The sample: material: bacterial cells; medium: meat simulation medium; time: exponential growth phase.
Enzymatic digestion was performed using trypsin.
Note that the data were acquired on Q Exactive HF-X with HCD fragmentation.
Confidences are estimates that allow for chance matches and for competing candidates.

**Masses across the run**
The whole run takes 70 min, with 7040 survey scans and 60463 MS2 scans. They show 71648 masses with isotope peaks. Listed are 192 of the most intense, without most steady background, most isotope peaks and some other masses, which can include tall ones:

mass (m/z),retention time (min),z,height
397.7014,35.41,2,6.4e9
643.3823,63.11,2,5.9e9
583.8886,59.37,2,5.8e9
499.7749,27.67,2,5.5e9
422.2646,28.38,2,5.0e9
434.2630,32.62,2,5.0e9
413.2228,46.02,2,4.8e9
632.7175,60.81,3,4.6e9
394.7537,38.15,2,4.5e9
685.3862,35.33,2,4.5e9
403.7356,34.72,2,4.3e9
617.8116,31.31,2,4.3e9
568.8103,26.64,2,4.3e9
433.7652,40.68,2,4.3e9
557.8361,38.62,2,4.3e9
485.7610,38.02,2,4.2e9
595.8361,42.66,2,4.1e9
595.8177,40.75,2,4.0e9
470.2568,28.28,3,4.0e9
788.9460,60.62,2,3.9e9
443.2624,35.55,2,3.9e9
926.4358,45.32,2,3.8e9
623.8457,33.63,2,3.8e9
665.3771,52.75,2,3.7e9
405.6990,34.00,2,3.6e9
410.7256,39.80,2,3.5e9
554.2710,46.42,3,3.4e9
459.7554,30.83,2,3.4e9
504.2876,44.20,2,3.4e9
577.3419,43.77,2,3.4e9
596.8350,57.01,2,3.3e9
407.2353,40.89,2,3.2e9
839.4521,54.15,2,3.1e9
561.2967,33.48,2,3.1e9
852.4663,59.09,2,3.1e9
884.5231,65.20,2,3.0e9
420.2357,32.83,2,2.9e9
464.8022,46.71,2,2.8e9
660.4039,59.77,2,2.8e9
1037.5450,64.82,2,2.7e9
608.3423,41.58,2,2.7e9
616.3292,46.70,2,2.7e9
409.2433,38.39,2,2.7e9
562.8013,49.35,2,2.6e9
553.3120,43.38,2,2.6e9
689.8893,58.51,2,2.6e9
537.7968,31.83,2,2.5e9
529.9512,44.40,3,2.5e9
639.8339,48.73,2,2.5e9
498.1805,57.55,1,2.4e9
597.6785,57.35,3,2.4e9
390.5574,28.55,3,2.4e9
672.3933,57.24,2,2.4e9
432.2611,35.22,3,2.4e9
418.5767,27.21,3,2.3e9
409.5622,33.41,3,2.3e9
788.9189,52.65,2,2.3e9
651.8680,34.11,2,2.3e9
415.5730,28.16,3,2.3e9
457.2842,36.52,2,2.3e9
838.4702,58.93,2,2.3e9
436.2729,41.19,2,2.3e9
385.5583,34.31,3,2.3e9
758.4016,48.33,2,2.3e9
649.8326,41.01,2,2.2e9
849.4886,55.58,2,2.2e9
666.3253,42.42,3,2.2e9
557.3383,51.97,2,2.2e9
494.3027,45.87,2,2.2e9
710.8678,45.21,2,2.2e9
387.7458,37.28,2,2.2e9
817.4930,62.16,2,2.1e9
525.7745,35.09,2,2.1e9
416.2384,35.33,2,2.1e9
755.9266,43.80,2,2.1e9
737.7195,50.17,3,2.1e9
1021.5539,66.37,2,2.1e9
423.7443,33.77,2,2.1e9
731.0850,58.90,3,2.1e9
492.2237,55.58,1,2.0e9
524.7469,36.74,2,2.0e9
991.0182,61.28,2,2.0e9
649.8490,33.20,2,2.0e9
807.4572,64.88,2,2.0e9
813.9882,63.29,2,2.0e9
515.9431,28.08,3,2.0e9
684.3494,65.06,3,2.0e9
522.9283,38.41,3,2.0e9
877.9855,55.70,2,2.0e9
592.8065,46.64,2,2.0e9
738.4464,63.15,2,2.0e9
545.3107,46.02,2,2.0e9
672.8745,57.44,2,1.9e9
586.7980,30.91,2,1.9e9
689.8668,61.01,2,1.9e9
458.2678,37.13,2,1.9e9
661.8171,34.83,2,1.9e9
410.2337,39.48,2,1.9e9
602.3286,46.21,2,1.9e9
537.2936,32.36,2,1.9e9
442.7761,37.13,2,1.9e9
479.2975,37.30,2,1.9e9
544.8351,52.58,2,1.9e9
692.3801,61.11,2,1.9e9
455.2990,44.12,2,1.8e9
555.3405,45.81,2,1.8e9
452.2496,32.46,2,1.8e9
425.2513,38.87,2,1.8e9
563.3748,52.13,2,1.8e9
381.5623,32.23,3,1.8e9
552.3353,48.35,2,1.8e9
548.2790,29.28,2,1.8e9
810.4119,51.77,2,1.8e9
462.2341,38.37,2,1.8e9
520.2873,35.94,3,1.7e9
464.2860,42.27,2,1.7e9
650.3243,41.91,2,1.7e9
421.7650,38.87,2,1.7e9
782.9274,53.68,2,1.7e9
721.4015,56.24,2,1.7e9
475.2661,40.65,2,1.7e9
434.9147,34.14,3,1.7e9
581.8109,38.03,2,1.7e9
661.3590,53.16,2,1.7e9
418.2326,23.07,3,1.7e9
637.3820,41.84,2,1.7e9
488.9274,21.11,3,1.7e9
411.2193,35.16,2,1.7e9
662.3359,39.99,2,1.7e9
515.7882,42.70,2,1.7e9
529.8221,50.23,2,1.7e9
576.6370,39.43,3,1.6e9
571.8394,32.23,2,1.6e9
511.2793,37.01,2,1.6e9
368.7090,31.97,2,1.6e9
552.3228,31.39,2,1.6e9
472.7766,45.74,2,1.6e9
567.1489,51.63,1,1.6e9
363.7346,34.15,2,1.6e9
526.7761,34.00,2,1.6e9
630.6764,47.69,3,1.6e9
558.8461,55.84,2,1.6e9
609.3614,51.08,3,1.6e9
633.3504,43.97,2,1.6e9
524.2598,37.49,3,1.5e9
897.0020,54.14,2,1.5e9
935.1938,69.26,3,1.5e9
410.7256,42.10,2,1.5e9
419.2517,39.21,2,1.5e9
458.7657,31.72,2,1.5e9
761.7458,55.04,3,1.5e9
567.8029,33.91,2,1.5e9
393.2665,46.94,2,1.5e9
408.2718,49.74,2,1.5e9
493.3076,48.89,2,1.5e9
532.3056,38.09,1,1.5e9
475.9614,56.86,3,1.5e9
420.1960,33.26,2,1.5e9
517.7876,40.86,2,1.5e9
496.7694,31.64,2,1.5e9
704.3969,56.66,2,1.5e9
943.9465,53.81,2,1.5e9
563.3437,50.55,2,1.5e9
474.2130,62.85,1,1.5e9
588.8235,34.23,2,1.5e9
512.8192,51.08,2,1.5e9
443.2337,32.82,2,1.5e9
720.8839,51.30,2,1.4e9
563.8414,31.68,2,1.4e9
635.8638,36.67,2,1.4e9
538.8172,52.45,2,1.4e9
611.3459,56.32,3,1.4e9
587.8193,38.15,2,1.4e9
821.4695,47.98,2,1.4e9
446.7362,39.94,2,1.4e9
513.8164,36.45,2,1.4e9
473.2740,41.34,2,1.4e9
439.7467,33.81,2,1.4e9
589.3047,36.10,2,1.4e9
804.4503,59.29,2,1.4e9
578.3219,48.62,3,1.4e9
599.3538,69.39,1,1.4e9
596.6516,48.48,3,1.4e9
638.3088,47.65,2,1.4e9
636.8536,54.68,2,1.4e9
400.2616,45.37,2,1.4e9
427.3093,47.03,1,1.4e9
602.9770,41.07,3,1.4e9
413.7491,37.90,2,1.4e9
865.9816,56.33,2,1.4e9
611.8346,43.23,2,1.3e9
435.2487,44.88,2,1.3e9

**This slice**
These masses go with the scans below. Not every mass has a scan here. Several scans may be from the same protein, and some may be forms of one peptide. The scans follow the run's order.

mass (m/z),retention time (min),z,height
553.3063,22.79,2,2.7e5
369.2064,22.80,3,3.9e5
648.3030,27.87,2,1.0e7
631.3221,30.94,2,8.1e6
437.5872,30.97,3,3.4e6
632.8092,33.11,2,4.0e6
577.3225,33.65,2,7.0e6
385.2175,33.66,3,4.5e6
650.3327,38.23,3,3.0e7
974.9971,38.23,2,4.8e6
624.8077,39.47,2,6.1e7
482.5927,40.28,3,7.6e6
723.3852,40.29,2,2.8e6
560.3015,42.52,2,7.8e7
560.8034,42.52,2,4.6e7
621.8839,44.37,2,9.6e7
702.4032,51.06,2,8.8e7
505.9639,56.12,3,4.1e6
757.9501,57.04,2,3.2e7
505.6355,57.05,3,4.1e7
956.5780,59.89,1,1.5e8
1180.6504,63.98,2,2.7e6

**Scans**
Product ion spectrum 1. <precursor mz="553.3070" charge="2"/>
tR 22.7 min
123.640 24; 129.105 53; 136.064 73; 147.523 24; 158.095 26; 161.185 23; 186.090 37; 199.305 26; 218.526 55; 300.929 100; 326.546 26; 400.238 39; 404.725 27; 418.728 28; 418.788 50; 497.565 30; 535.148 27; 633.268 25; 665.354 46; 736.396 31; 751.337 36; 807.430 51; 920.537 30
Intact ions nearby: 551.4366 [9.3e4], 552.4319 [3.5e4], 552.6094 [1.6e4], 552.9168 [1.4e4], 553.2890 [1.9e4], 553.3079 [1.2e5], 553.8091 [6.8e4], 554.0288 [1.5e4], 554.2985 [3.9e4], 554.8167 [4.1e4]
Ion assignments: 400.238 y3, 665.354 y5, 736.396 y6, 807.430 y7, 186.090 b2, 158.095 a2
Best match: NALAAHQPQR
Reliability: fairly confident
Close rivals: none close
Source protein: Exodeoxyribonuclease 7 large subunit (xseA, A0A291KHF5)

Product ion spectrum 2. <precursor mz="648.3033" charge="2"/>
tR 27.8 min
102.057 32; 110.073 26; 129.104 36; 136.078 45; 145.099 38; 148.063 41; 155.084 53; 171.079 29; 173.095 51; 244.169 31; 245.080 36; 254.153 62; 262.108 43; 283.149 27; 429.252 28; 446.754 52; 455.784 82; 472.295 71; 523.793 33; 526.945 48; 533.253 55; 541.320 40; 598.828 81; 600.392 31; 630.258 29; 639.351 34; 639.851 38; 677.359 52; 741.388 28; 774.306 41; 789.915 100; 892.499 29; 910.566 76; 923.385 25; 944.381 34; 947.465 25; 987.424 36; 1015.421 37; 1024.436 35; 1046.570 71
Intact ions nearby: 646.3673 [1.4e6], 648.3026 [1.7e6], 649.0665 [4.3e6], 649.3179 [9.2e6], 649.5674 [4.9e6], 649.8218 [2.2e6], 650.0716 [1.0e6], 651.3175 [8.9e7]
Ion assignments: 148.063 y1, 262.108 y2, 923.385 y8, 1024.436 y9, 173.095 b2, 947.465 b9, 245.080 y2-NH3, 155.084 b2-H2O, 254.153 b3-H2O, 145.099 a2, 244.169 a3, 102.057 Imm-E
Best match: ATVTDKEMASNE
Reliability: confident
Close rivals: none close
Source protein: Exodeoxyribonuclease 7 large subunit (xseA, A0A291KHF5)

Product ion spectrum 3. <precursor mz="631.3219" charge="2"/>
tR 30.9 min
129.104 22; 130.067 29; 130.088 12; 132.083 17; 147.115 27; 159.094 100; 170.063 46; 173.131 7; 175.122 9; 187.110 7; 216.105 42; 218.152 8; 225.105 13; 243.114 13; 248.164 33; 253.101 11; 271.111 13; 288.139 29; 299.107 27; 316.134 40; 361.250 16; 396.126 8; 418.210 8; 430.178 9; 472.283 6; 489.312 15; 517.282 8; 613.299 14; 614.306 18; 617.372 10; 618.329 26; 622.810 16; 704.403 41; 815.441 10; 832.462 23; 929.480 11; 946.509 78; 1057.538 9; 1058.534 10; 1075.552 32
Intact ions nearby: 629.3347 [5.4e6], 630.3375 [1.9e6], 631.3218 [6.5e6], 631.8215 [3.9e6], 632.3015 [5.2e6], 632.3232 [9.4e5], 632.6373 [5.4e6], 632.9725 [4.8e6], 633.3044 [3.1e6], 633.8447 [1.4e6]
Ion assignments: 147.115 y1, 248.164 y2, 361.250 y3, 489.312 y4, 617.372 y5, 704.403 y6, 832.462 y7, 946.509 y8, 1075.552 y9, 316.134 b2, 430.178 b3, 129.104 y1-H2O, 130.088 y1-NH3, 472.283 y4-NH3, 815.441 y7-NH3, 929.480 y8-NH3, 1057.538 y9-H2O, 1058.534 y9-NH3, 288.139 a2, 622.810 p-NH3 2+, 243.114 int(NQ), 159.094 Imm-W
Best match: WENQSQQLTK
Reliability: confident
Close rivals: none close
Source protein: Exodeoxyribonuclease 7 large subunit (xseA, A0A291KHF5)

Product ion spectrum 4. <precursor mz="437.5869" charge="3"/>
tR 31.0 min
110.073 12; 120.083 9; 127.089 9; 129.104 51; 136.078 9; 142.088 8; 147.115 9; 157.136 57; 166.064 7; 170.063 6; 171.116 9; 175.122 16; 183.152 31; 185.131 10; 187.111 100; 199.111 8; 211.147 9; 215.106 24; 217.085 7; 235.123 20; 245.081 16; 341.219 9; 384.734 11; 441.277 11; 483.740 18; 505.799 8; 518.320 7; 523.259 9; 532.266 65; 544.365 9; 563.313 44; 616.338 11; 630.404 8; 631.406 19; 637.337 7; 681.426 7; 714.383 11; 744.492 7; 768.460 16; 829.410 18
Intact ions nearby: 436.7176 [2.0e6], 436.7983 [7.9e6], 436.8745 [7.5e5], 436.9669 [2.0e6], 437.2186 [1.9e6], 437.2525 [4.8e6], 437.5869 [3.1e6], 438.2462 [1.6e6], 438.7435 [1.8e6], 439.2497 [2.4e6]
Ion assignments: 175.122 y1, 544.365 y4, 681.426 y5, 341.219 y5 2+, 768.460 y6, 384.734 y6 2+, 441.277 y7 2+, 505.799 y8 2+, 563.313 y9 2+, 185.131 b2, 157.136 a2, 110.073 Imm-H
Best match: AIDEISHQIKR with an M+1 precursor
Reliability: confident
Close rivals: none close
Source protein: Exodeoxyribonuclease 7 large subunit (xseA, A0A291KHF5)

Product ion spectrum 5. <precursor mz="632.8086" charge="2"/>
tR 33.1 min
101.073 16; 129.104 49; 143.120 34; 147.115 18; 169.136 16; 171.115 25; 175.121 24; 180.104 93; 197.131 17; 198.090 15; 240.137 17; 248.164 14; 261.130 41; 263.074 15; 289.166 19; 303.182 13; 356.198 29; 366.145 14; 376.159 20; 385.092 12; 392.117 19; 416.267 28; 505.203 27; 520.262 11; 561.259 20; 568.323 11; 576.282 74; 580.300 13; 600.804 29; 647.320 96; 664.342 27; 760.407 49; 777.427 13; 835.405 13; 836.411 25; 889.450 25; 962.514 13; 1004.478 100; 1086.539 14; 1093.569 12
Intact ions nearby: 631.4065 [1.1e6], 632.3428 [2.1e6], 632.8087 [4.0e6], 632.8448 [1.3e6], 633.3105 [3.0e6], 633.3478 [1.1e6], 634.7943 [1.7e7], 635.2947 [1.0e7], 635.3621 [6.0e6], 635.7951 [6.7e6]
Ion assignments: 175.121 y1, 289.166 y2, 576.282 y5, 647.320 y6, 760.407 y7, 889.450 y8, 1004.478 y9, 261.130 b2, 376.159 b3, 505.203 b4, 197.131 b2-CH4SO, 600.804 p-CH4SO 2+, 263.074 int(M[Oxidation]D), 392.117 int(M[Oxidation]DE)
Best match: LM[Oxidation]DELAGTENR
Reliability: fairly confident
Close rivals: none close
Source protein: LemA family protein (lemA, A0A1D2KQS5)

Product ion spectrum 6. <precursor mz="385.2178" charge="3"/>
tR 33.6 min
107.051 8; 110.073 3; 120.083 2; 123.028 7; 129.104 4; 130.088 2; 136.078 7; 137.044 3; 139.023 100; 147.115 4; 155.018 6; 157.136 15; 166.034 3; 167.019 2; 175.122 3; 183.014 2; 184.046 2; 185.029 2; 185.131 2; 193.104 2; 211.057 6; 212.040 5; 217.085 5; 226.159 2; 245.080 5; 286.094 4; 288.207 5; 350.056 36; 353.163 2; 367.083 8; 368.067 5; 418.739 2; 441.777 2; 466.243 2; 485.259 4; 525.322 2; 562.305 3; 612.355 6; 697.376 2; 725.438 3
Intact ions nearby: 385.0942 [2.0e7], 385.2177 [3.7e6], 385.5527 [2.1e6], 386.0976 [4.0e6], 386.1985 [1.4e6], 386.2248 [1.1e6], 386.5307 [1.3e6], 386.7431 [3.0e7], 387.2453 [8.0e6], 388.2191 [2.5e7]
Ion assignments: 147.115 y1, 525.322 y4, 612.355 y5, 725.438 y6, 485.259 y8 2+, 185.131 b2, 129.104 y1-H2O, 130.088 y1-NH3, 418.739 y7-H2O 2+, 157.136 a2, 110.073 Imm-H
Best match: AIDEISHQIK
Reliability: fairly confident
Close rivals: none close
Source protein: Exodeoxyribonuclease 7 large subunit (xseA, A0A291KHF5)

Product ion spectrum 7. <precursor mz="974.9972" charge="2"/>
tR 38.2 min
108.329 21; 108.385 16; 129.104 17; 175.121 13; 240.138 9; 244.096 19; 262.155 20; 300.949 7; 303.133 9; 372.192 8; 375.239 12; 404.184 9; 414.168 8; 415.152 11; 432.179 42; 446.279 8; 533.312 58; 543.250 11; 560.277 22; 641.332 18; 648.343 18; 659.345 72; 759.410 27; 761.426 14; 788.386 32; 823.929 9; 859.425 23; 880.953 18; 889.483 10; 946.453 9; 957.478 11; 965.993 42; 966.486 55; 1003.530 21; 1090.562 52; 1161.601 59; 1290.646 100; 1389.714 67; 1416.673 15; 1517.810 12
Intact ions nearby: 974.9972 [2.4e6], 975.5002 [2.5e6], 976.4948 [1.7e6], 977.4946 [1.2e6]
Ion assignments: 175.121 y1, 262.155 y2, 375.239 y3, 446.279 y4, 533.312 y5, 648.343 y6, 761.426 y7, 889.483 y8, 1003.530 y9, 1090.562 y10, 1161.601 y11, 1290.646 y12, 1389.714 y13, 1517.810 y14, 759.410 y14 2+, 823.929 y15 2+, 880.953 y16 2+, 303.133 b3, 432.179 b4, 560.277 b5, 659.345 b6, 788.386 b7, 859.425 b8, 946.453 b9, 1416.673 b13, 414.168 b4-H2O, 415.152 b4-NH3, 543.250 b5-NH3, 641.332 b6-H2O, 404.184 a4, 965.993 p-H2O 2+, 966.486 p-NH3 2+, 244.096 int(NE), 372.192 int(NEK)
Best match: STNEKVEASNQLDSALSR
Reliability: confident
Close rivals: none close
Source protein: LemA family protein (lemA, A0A1D2KQS5)

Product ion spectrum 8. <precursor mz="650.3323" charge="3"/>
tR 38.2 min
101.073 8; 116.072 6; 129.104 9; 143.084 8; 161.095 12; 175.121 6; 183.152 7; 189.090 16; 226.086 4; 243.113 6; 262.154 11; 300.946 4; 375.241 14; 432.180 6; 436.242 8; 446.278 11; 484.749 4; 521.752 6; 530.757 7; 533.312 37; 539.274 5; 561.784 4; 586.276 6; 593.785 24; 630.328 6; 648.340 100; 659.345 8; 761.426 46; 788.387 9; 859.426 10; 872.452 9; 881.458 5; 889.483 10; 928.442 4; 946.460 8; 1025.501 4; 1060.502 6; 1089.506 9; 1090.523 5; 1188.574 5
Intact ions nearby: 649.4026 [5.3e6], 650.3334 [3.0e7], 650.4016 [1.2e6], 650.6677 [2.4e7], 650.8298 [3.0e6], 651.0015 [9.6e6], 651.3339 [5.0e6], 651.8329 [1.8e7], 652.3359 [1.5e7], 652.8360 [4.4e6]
Same neutral mass as scan 7, at another charge and at about the same time. Shared peaks include that scan's y1, y2, y3, y4, y5, y6, y7 and y8.
Ion assignments: 175.121 y1, 262.154 y2, 375.241 y3, 446.278 y4, 533.312 y5, 648.340 y6, 761.426 y7, 889.483 y8, 189.090 b2, 432.180 b4, 659.345 b6, 788.387 b7, 859.426 b8, 946.460 b9, 1060.502 b10, 530.757 b10 2+, 1188.574 b11, 630.328 y6-H2O, 872.452 y8-NH3, 436.242 y8-H2O 2+, 928.442 b9-H2O, 521.752 b10-H2O 2+, 586.276 b11-NH3 2+, 161.095 a2, 243.113 int(NQ), 101.073 Imm-Q
Best match: STNEKVEASNQLDSALSR
Reliability: confident
Close rivals: none close
Source protein: LemA family protein (lemA, A0A1D2KQS5)

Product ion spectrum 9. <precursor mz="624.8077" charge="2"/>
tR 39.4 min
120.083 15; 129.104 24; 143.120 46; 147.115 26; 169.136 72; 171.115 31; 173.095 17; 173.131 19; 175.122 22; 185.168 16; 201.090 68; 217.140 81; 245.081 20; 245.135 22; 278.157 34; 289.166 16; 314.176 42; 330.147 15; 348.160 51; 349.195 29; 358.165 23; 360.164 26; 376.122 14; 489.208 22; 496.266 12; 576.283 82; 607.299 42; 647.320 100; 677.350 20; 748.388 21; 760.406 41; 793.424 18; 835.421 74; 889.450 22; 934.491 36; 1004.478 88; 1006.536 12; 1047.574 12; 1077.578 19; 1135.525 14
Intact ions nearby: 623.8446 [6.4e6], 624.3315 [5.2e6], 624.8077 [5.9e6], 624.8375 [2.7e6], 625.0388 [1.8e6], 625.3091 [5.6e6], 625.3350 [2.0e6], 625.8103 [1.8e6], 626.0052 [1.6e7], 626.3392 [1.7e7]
Against scan 5, the neutral mass is about 16.00 Da lighter. Recurring here: that scan's y1, y2, y5, y6, y7, y8 and y9. Shifted by that mass: that scan's b2 to 245.135, b3 to 360.164, b4 to 489.208.
Ion assignments: 175.122 y1, 289.166 y2, 576.283 y5, 647.320 y6, 760.406 y7, 889.450 y8, 1004.478 y9, 1135.525 y10, 245.135 b2, 360.164 b3, 489.208 b4, 217.140 a2, 358.165 int(DEL), 376.122 int(MDE)
Best match: LMDELAGTENR
Reliability: confident
Close rivals: none close
Source protein: LemA family protein (lemA, A0A1D2KQS5)
Probably co-isolated: AEIVSATQAAMR, 2+, precursor 624.33. Ions: 201.090 b2, 314.176 b3, 677.350 y6, 748.388 y7, 835.421 y8, 934.491 y9, 1047.574 y10

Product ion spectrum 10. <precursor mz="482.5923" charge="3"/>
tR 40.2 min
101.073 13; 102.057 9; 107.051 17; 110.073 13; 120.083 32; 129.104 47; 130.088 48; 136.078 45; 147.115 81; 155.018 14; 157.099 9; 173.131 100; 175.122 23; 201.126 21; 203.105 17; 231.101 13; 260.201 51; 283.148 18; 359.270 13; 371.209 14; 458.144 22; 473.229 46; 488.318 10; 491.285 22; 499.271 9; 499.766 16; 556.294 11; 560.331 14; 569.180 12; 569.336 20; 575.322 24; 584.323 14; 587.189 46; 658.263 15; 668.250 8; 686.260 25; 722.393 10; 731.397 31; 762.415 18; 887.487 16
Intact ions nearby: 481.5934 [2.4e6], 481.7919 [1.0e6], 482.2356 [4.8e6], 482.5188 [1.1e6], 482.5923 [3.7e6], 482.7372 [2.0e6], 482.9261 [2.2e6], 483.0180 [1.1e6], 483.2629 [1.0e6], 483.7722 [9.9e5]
Ion assignments: 147.115 y1, 371.209 y3, 584.323 y5, 731.397 y6, 887.487 y8, 201.126 b2, 129.104 y1-H2O, 130.088 y1-NH3, 499.271 y9-H2O 2+, 499.766 y9-NH3 2+, 173.131 a2, 101.073 Imm-Q, 102.057 Imm-E, 110.073 Imm-H, 120.083 Imm-F
Best match: SLTEQGVFNVSHK
Reliability: confident
Close rivals: none close
Source protein: Exodeoxyribonuclease 7 large subunit (xseA, A0A291KHF5)

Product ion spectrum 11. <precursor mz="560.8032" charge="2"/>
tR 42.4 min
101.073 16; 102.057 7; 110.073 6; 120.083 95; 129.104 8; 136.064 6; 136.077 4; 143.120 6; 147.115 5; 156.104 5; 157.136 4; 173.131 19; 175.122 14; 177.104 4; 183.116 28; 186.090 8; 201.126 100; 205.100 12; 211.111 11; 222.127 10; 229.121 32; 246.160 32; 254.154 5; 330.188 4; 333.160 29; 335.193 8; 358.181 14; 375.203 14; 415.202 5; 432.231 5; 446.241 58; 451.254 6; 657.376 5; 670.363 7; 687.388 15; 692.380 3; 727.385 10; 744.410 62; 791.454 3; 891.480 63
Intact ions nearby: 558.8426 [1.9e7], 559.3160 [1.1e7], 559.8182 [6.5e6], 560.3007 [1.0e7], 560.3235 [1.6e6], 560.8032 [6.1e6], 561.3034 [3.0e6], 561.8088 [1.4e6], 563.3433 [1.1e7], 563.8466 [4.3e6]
Ion assignments: 175.122 y1, 246.160 y2, 375.203 y3, 446.241 y4, 687.388 y6, 744.410 y7, 891.480 y8, 229.121 b2, 670.363 y6-NH3, 335.193 y6-H2O 2+, 211.111 b2-H2O, 358.181 b3-H2O, 415.202 b4-H2O, 727.385 b7-H2O, 102.057 a1, 201.126 a2, 177.104 int(FG-CO), 186.090 int(GQ), 205.100 int(FG), 333.160 int(FGQ), 432.231 int(VFGQ), 101.073 Imm-Q, 120.083 Imm-F
Best match: EVFGQIAEAR with an M+1 precursor
Reliability: confident
Close rivals: none close
Source protein: LemA family protein (lemA, A0A1D2KQS5)

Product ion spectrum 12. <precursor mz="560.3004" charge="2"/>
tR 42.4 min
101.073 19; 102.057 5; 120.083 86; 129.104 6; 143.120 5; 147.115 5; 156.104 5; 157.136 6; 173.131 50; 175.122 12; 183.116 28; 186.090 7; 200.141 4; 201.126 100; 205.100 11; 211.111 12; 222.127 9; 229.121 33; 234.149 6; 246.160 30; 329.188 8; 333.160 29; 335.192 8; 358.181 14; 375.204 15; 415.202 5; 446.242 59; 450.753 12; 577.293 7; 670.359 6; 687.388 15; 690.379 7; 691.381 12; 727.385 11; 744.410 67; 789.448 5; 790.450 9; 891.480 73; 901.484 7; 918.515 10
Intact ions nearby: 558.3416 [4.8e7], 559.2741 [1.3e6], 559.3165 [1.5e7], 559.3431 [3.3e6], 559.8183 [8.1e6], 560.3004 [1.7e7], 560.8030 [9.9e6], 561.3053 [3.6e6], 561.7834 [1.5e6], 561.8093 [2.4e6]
Ion assignments: 175.122 y1, 246.160 y2, 375.204 y3, 446.242 y4, 687.388 y6, 744.410 y7, 891.480 y8, 229.121 b2, 670.359 y6-NH3, 335.192 y6-H2O 2+, 211.111 b2-H2O, 358.181 b3-H2O, 415.202 b4-H2O, 727.385 b7-H2O, 102.057 a1, 201.126 a2, 186.090 int(GQ), 205.100 int(FG), 333.160 int(FGQ), 101.073 Imm-Q, 120.083 Imm-F
Best match: EVFGQIAEAR
Reliability: confident
Close rivals: none close
Source protein: LemA family protein (lemA, A0A1D2KQS5)

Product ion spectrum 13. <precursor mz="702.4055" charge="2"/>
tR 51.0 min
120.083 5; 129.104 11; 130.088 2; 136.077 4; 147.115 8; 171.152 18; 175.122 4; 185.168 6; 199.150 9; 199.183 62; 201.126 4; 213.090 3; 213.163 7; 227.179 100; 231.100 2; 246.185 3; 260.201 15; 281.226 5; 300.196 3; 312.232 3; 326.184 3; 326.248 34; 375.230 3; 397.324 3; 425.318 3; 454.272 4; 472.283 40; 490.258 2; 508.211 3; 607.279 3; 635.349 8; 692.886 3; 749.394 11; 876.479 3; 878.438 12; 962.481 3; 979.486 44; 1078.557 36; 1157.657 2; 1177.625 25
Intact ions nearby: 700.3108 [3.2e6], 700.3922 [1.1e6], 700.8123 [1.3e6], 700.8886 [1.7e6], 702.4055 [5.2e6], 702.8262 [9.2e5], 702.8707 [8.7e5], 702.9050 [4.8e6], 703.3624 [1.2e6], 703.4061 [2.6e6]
Ion assignments: 147.115 y1, 260.201 y2, 375.230 y3, 472.283 y4, 635.349 y5, 749.394 y6, 878.438 y7, 979.486 y8, 1078.557 y9, 1177.625 y10, 227.179 b2, 326.248 b3, 425.318 b4, 129.104 y1-H2O, 130.088 y1-NH3, 454.272 y4-H2O, 199.183 a2, 397.324 a4, 185.168 int(LV-CO), 201.126 int(VT), 213.090 int(PD), 213.163 int(LV), 231.100 int(TE), 300.196 int(VVT), 312.232 int(LVV), 508.211 int(TENY), 136.077 Imm-Y
Best match: LLVVTENYPDLK
Reliability: confident
Close rivals: none close
Source protein: LemA family protein (lemA, A0A1D2KQS5)

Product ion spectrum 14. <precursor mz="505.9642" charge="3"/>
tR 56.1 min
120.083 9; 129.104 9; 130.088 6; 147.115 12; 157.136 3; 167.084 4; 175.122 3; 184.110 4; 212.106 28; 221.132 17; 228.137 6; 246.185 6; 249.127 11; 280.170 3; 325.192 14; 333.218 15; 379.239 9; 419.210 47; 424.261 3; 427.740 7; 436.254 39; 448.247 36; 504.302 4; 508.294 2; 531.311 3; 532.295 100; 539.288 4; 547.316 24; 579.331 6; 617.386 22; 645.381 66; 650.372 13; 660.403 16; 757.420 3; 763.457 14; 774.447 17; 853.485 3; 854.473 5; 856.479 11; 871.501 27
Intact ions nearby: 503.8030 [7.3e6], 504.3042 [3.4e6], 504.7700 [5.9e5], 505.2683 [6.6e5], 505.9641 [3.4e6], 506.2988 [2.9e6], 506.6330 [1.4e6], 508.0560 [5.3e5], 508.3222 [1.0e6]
Ion assignments: 147.115 y1, 246.185 y2, 333.218 y3, 448.247 y4, 547.316 y5, 660.403 y6, 774.447 y7, 871.501 y8, 436.254 y8 2+, 419.210 b3, 532.295 b4, 645.381 b5, 856.479 b7, 129.104 y1-H2O, 130.088 y1-NH3, 757.420 y7-NH3, 853.485 y8-H2O, 854.473 y8-NH3, 427.740 y8-NH3 2+, 504.302 a4, 617.386 a5, 184.110 int(PN-CO), 212.106 int(PN), 228.137 int(NL), 325.192 int(IPN), 424.261 int(PNLV), 539.288 int(PNLVN[Deamidated]), 120.083 Imm-F
Best match: RFDLIPNLVN[Deamidated]SVK
Reliability: confident
Close rivals: none close
Source protein: LemA family protein (lemA, A0A1D2KQS5)

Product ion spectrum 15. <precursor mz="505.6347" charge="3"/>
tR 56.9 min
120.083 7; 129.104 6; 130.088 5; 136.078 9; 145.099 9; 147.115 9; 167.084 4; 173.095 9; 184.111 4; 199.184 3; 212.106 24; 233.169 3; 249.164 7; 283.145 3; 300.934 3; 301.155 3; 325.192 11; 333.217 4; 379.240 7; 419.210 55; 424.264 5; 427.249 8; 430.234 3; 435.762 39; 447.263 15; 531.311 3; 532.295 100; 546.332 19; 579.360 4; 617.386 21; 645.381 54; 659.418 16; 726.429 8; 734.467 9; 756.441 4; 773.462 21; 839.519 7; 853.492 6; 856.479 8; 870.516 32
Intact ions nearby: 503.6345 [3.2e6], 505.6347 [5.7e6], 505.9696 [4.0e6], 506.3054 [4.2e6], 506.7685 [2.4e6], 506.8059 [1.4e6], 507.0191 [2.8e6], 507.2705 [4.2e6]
Relative to scan 14, the neutral mass is about 0.99 Da lighter. Shared peaks include scan 14's b3, b4, b5, b7, y1 and y3. Moved by the same mass: that scan's y4 to 447.263, y5 to 546.332, y6 to 659.418, y7 to 773.462, y8 to 870.516.
Ion assignments: 147.115 y1, 333.217 y3, 447.263 y4, 546.332 y5, 659.418 y6, 773.462 y7, 870.516 y8, 435.762 y8 2+, 419.210 b3, 532.295 b4, 645.381 b5, 856.479 b7, 129.104 y1-H2O, 130.088 y1-NH3, 430.234 y4-NH3, 756.441 y7-NH3, 853.492 y8-NH3, 427.249 y8-NH3 2+, 617.386 a5, 184.111 int(PN-CO), 212.106 int(PN), 283.145 int(VNS-H2O), 301.155 int(VNS), 325.192 int(IPN), 424.264 int(PNLV), 120.083 Imm-F
Best match: RFDLIPNLVNSVK
Reliability: confident
Close rivals: none close
Source protein: LemA family protein (lemA, A0A1D2KQS5)

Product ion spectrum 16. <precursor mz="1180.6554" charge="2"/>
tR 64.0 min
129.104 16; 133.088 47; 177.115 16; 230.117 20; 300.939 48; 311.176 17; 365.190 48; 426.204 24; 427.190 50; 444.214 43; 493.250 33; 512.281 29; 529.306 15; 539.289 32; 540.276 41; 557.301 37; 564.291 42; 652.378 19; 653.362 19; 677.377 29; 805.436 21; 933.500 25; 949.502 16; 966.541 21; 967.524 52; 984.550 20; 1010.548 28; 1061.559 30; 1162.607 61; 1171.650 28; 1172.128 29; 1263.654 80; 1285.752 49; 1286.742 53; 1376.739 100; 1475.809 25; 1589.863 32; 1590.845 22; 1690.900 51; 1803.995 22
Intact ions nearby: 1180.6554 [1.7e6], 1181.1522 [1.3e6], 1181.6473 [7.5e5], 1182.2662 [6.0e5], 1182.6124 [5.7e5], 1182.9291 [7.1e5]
Ion assignments: 365.190 y3, 493.250 y4, 564.291 y5, 677.377 y6, 805.436 y7, 933.500 y8, 1061.559 y9, 1162.607 y10, 1263.654 y11, 1376.739 y12, 1475.809 y13, 1589.863 y14, 1690.900 y15, 1803.995 y16, 230.117 b2, 444.214 b4, 557.301 b5, 984.550 b9, 129.104 y1-H2O, 311.176 b3-H2O, 426.204 b4-H2O, 427.190 b4-NH3, 539.289 b5-H2O, 540.276 b5-NH3, 652.378 b6-H2O, 653.362 b6-NH3, 966.541 b9-H2O, 967.524 b9-NH3, 529.306 a5, 1171.650 p-H2O 2+, 1172.128 p-NH3 2+
Best match: QTVDILTNVLTTQQQLAQSMK
Reliability: fairly confident
Close rivals: none close
Source protein: Exodeoxyribonuclease 7 large subunit (xseA, A0A291KHF5)

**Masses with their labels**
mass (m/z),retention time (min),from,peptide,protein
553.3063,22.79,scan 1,NALAAHQPQR,xseA
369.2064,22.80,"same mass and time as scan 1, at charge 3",NALAAHQPQR,xseA
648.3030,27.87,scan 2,ATVTDKEMASNE,xseA
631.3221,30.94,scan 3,WENQSQQLTK,xseA
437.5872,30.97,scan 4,AIDEISHQIKR with an M+1 precursor,xseA
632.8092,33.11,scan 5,LM[Oxidation]DELAGTENR,lemA
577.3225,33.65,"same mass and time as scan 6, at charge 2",AIDEISHQIK,xseA
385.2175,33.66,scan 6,AIDEISHQIK,xseA
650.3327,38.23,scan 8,STNEKVEASNQLDSALSR,lemA
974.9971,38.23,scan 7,STNEKVEASNQLDSALSR,lemA
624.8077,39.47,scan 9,LMDELAGTENR,lemA
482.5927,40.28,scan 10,SLTEQGVFNVSHK,xseA
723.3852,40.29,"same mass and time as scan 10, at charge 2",SLTEQGVFNVSHK,xseA
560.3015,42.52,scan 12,EVFGQIAEAR,lemA
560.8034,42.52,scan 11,EVFGQIAEAR with an M+1 precursor,lemA
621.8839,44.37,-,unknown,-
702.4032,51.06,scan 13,LLVVTENYPDLK,lemA
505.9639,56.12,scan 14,RFDLIPNLVN[Deamidated]SVK,lemA
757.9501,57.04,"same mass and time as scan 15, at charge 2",RFDLIPNLVNSVK,lemA
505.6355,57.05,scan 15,RFDLIPNLVNSVK,lemA
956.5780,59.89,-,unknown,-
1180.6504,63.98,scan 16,QTVDILTNVLTTQQQLAQSMK,xseA

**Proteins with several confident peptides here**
- Scans 1, 2, 3, 4, 6, 10 and 16: 7 peptides of Exodeoxyribonuclease 7 large subunit (xseA, A0A291KHF5). These scans cover residues 123-135, 184-194, 270-290, 305-314, 368-377 and 444-455 of its 455 residues.
- Scans 5, 7, 8, 9, 11, 12, 13, 14 and 15: 5 peptides of LemA family protein (lemA, A0A1D2KQS5). These scans cover residues 50-62, 70-79, 87-116 and 124-134 of its 188 residues.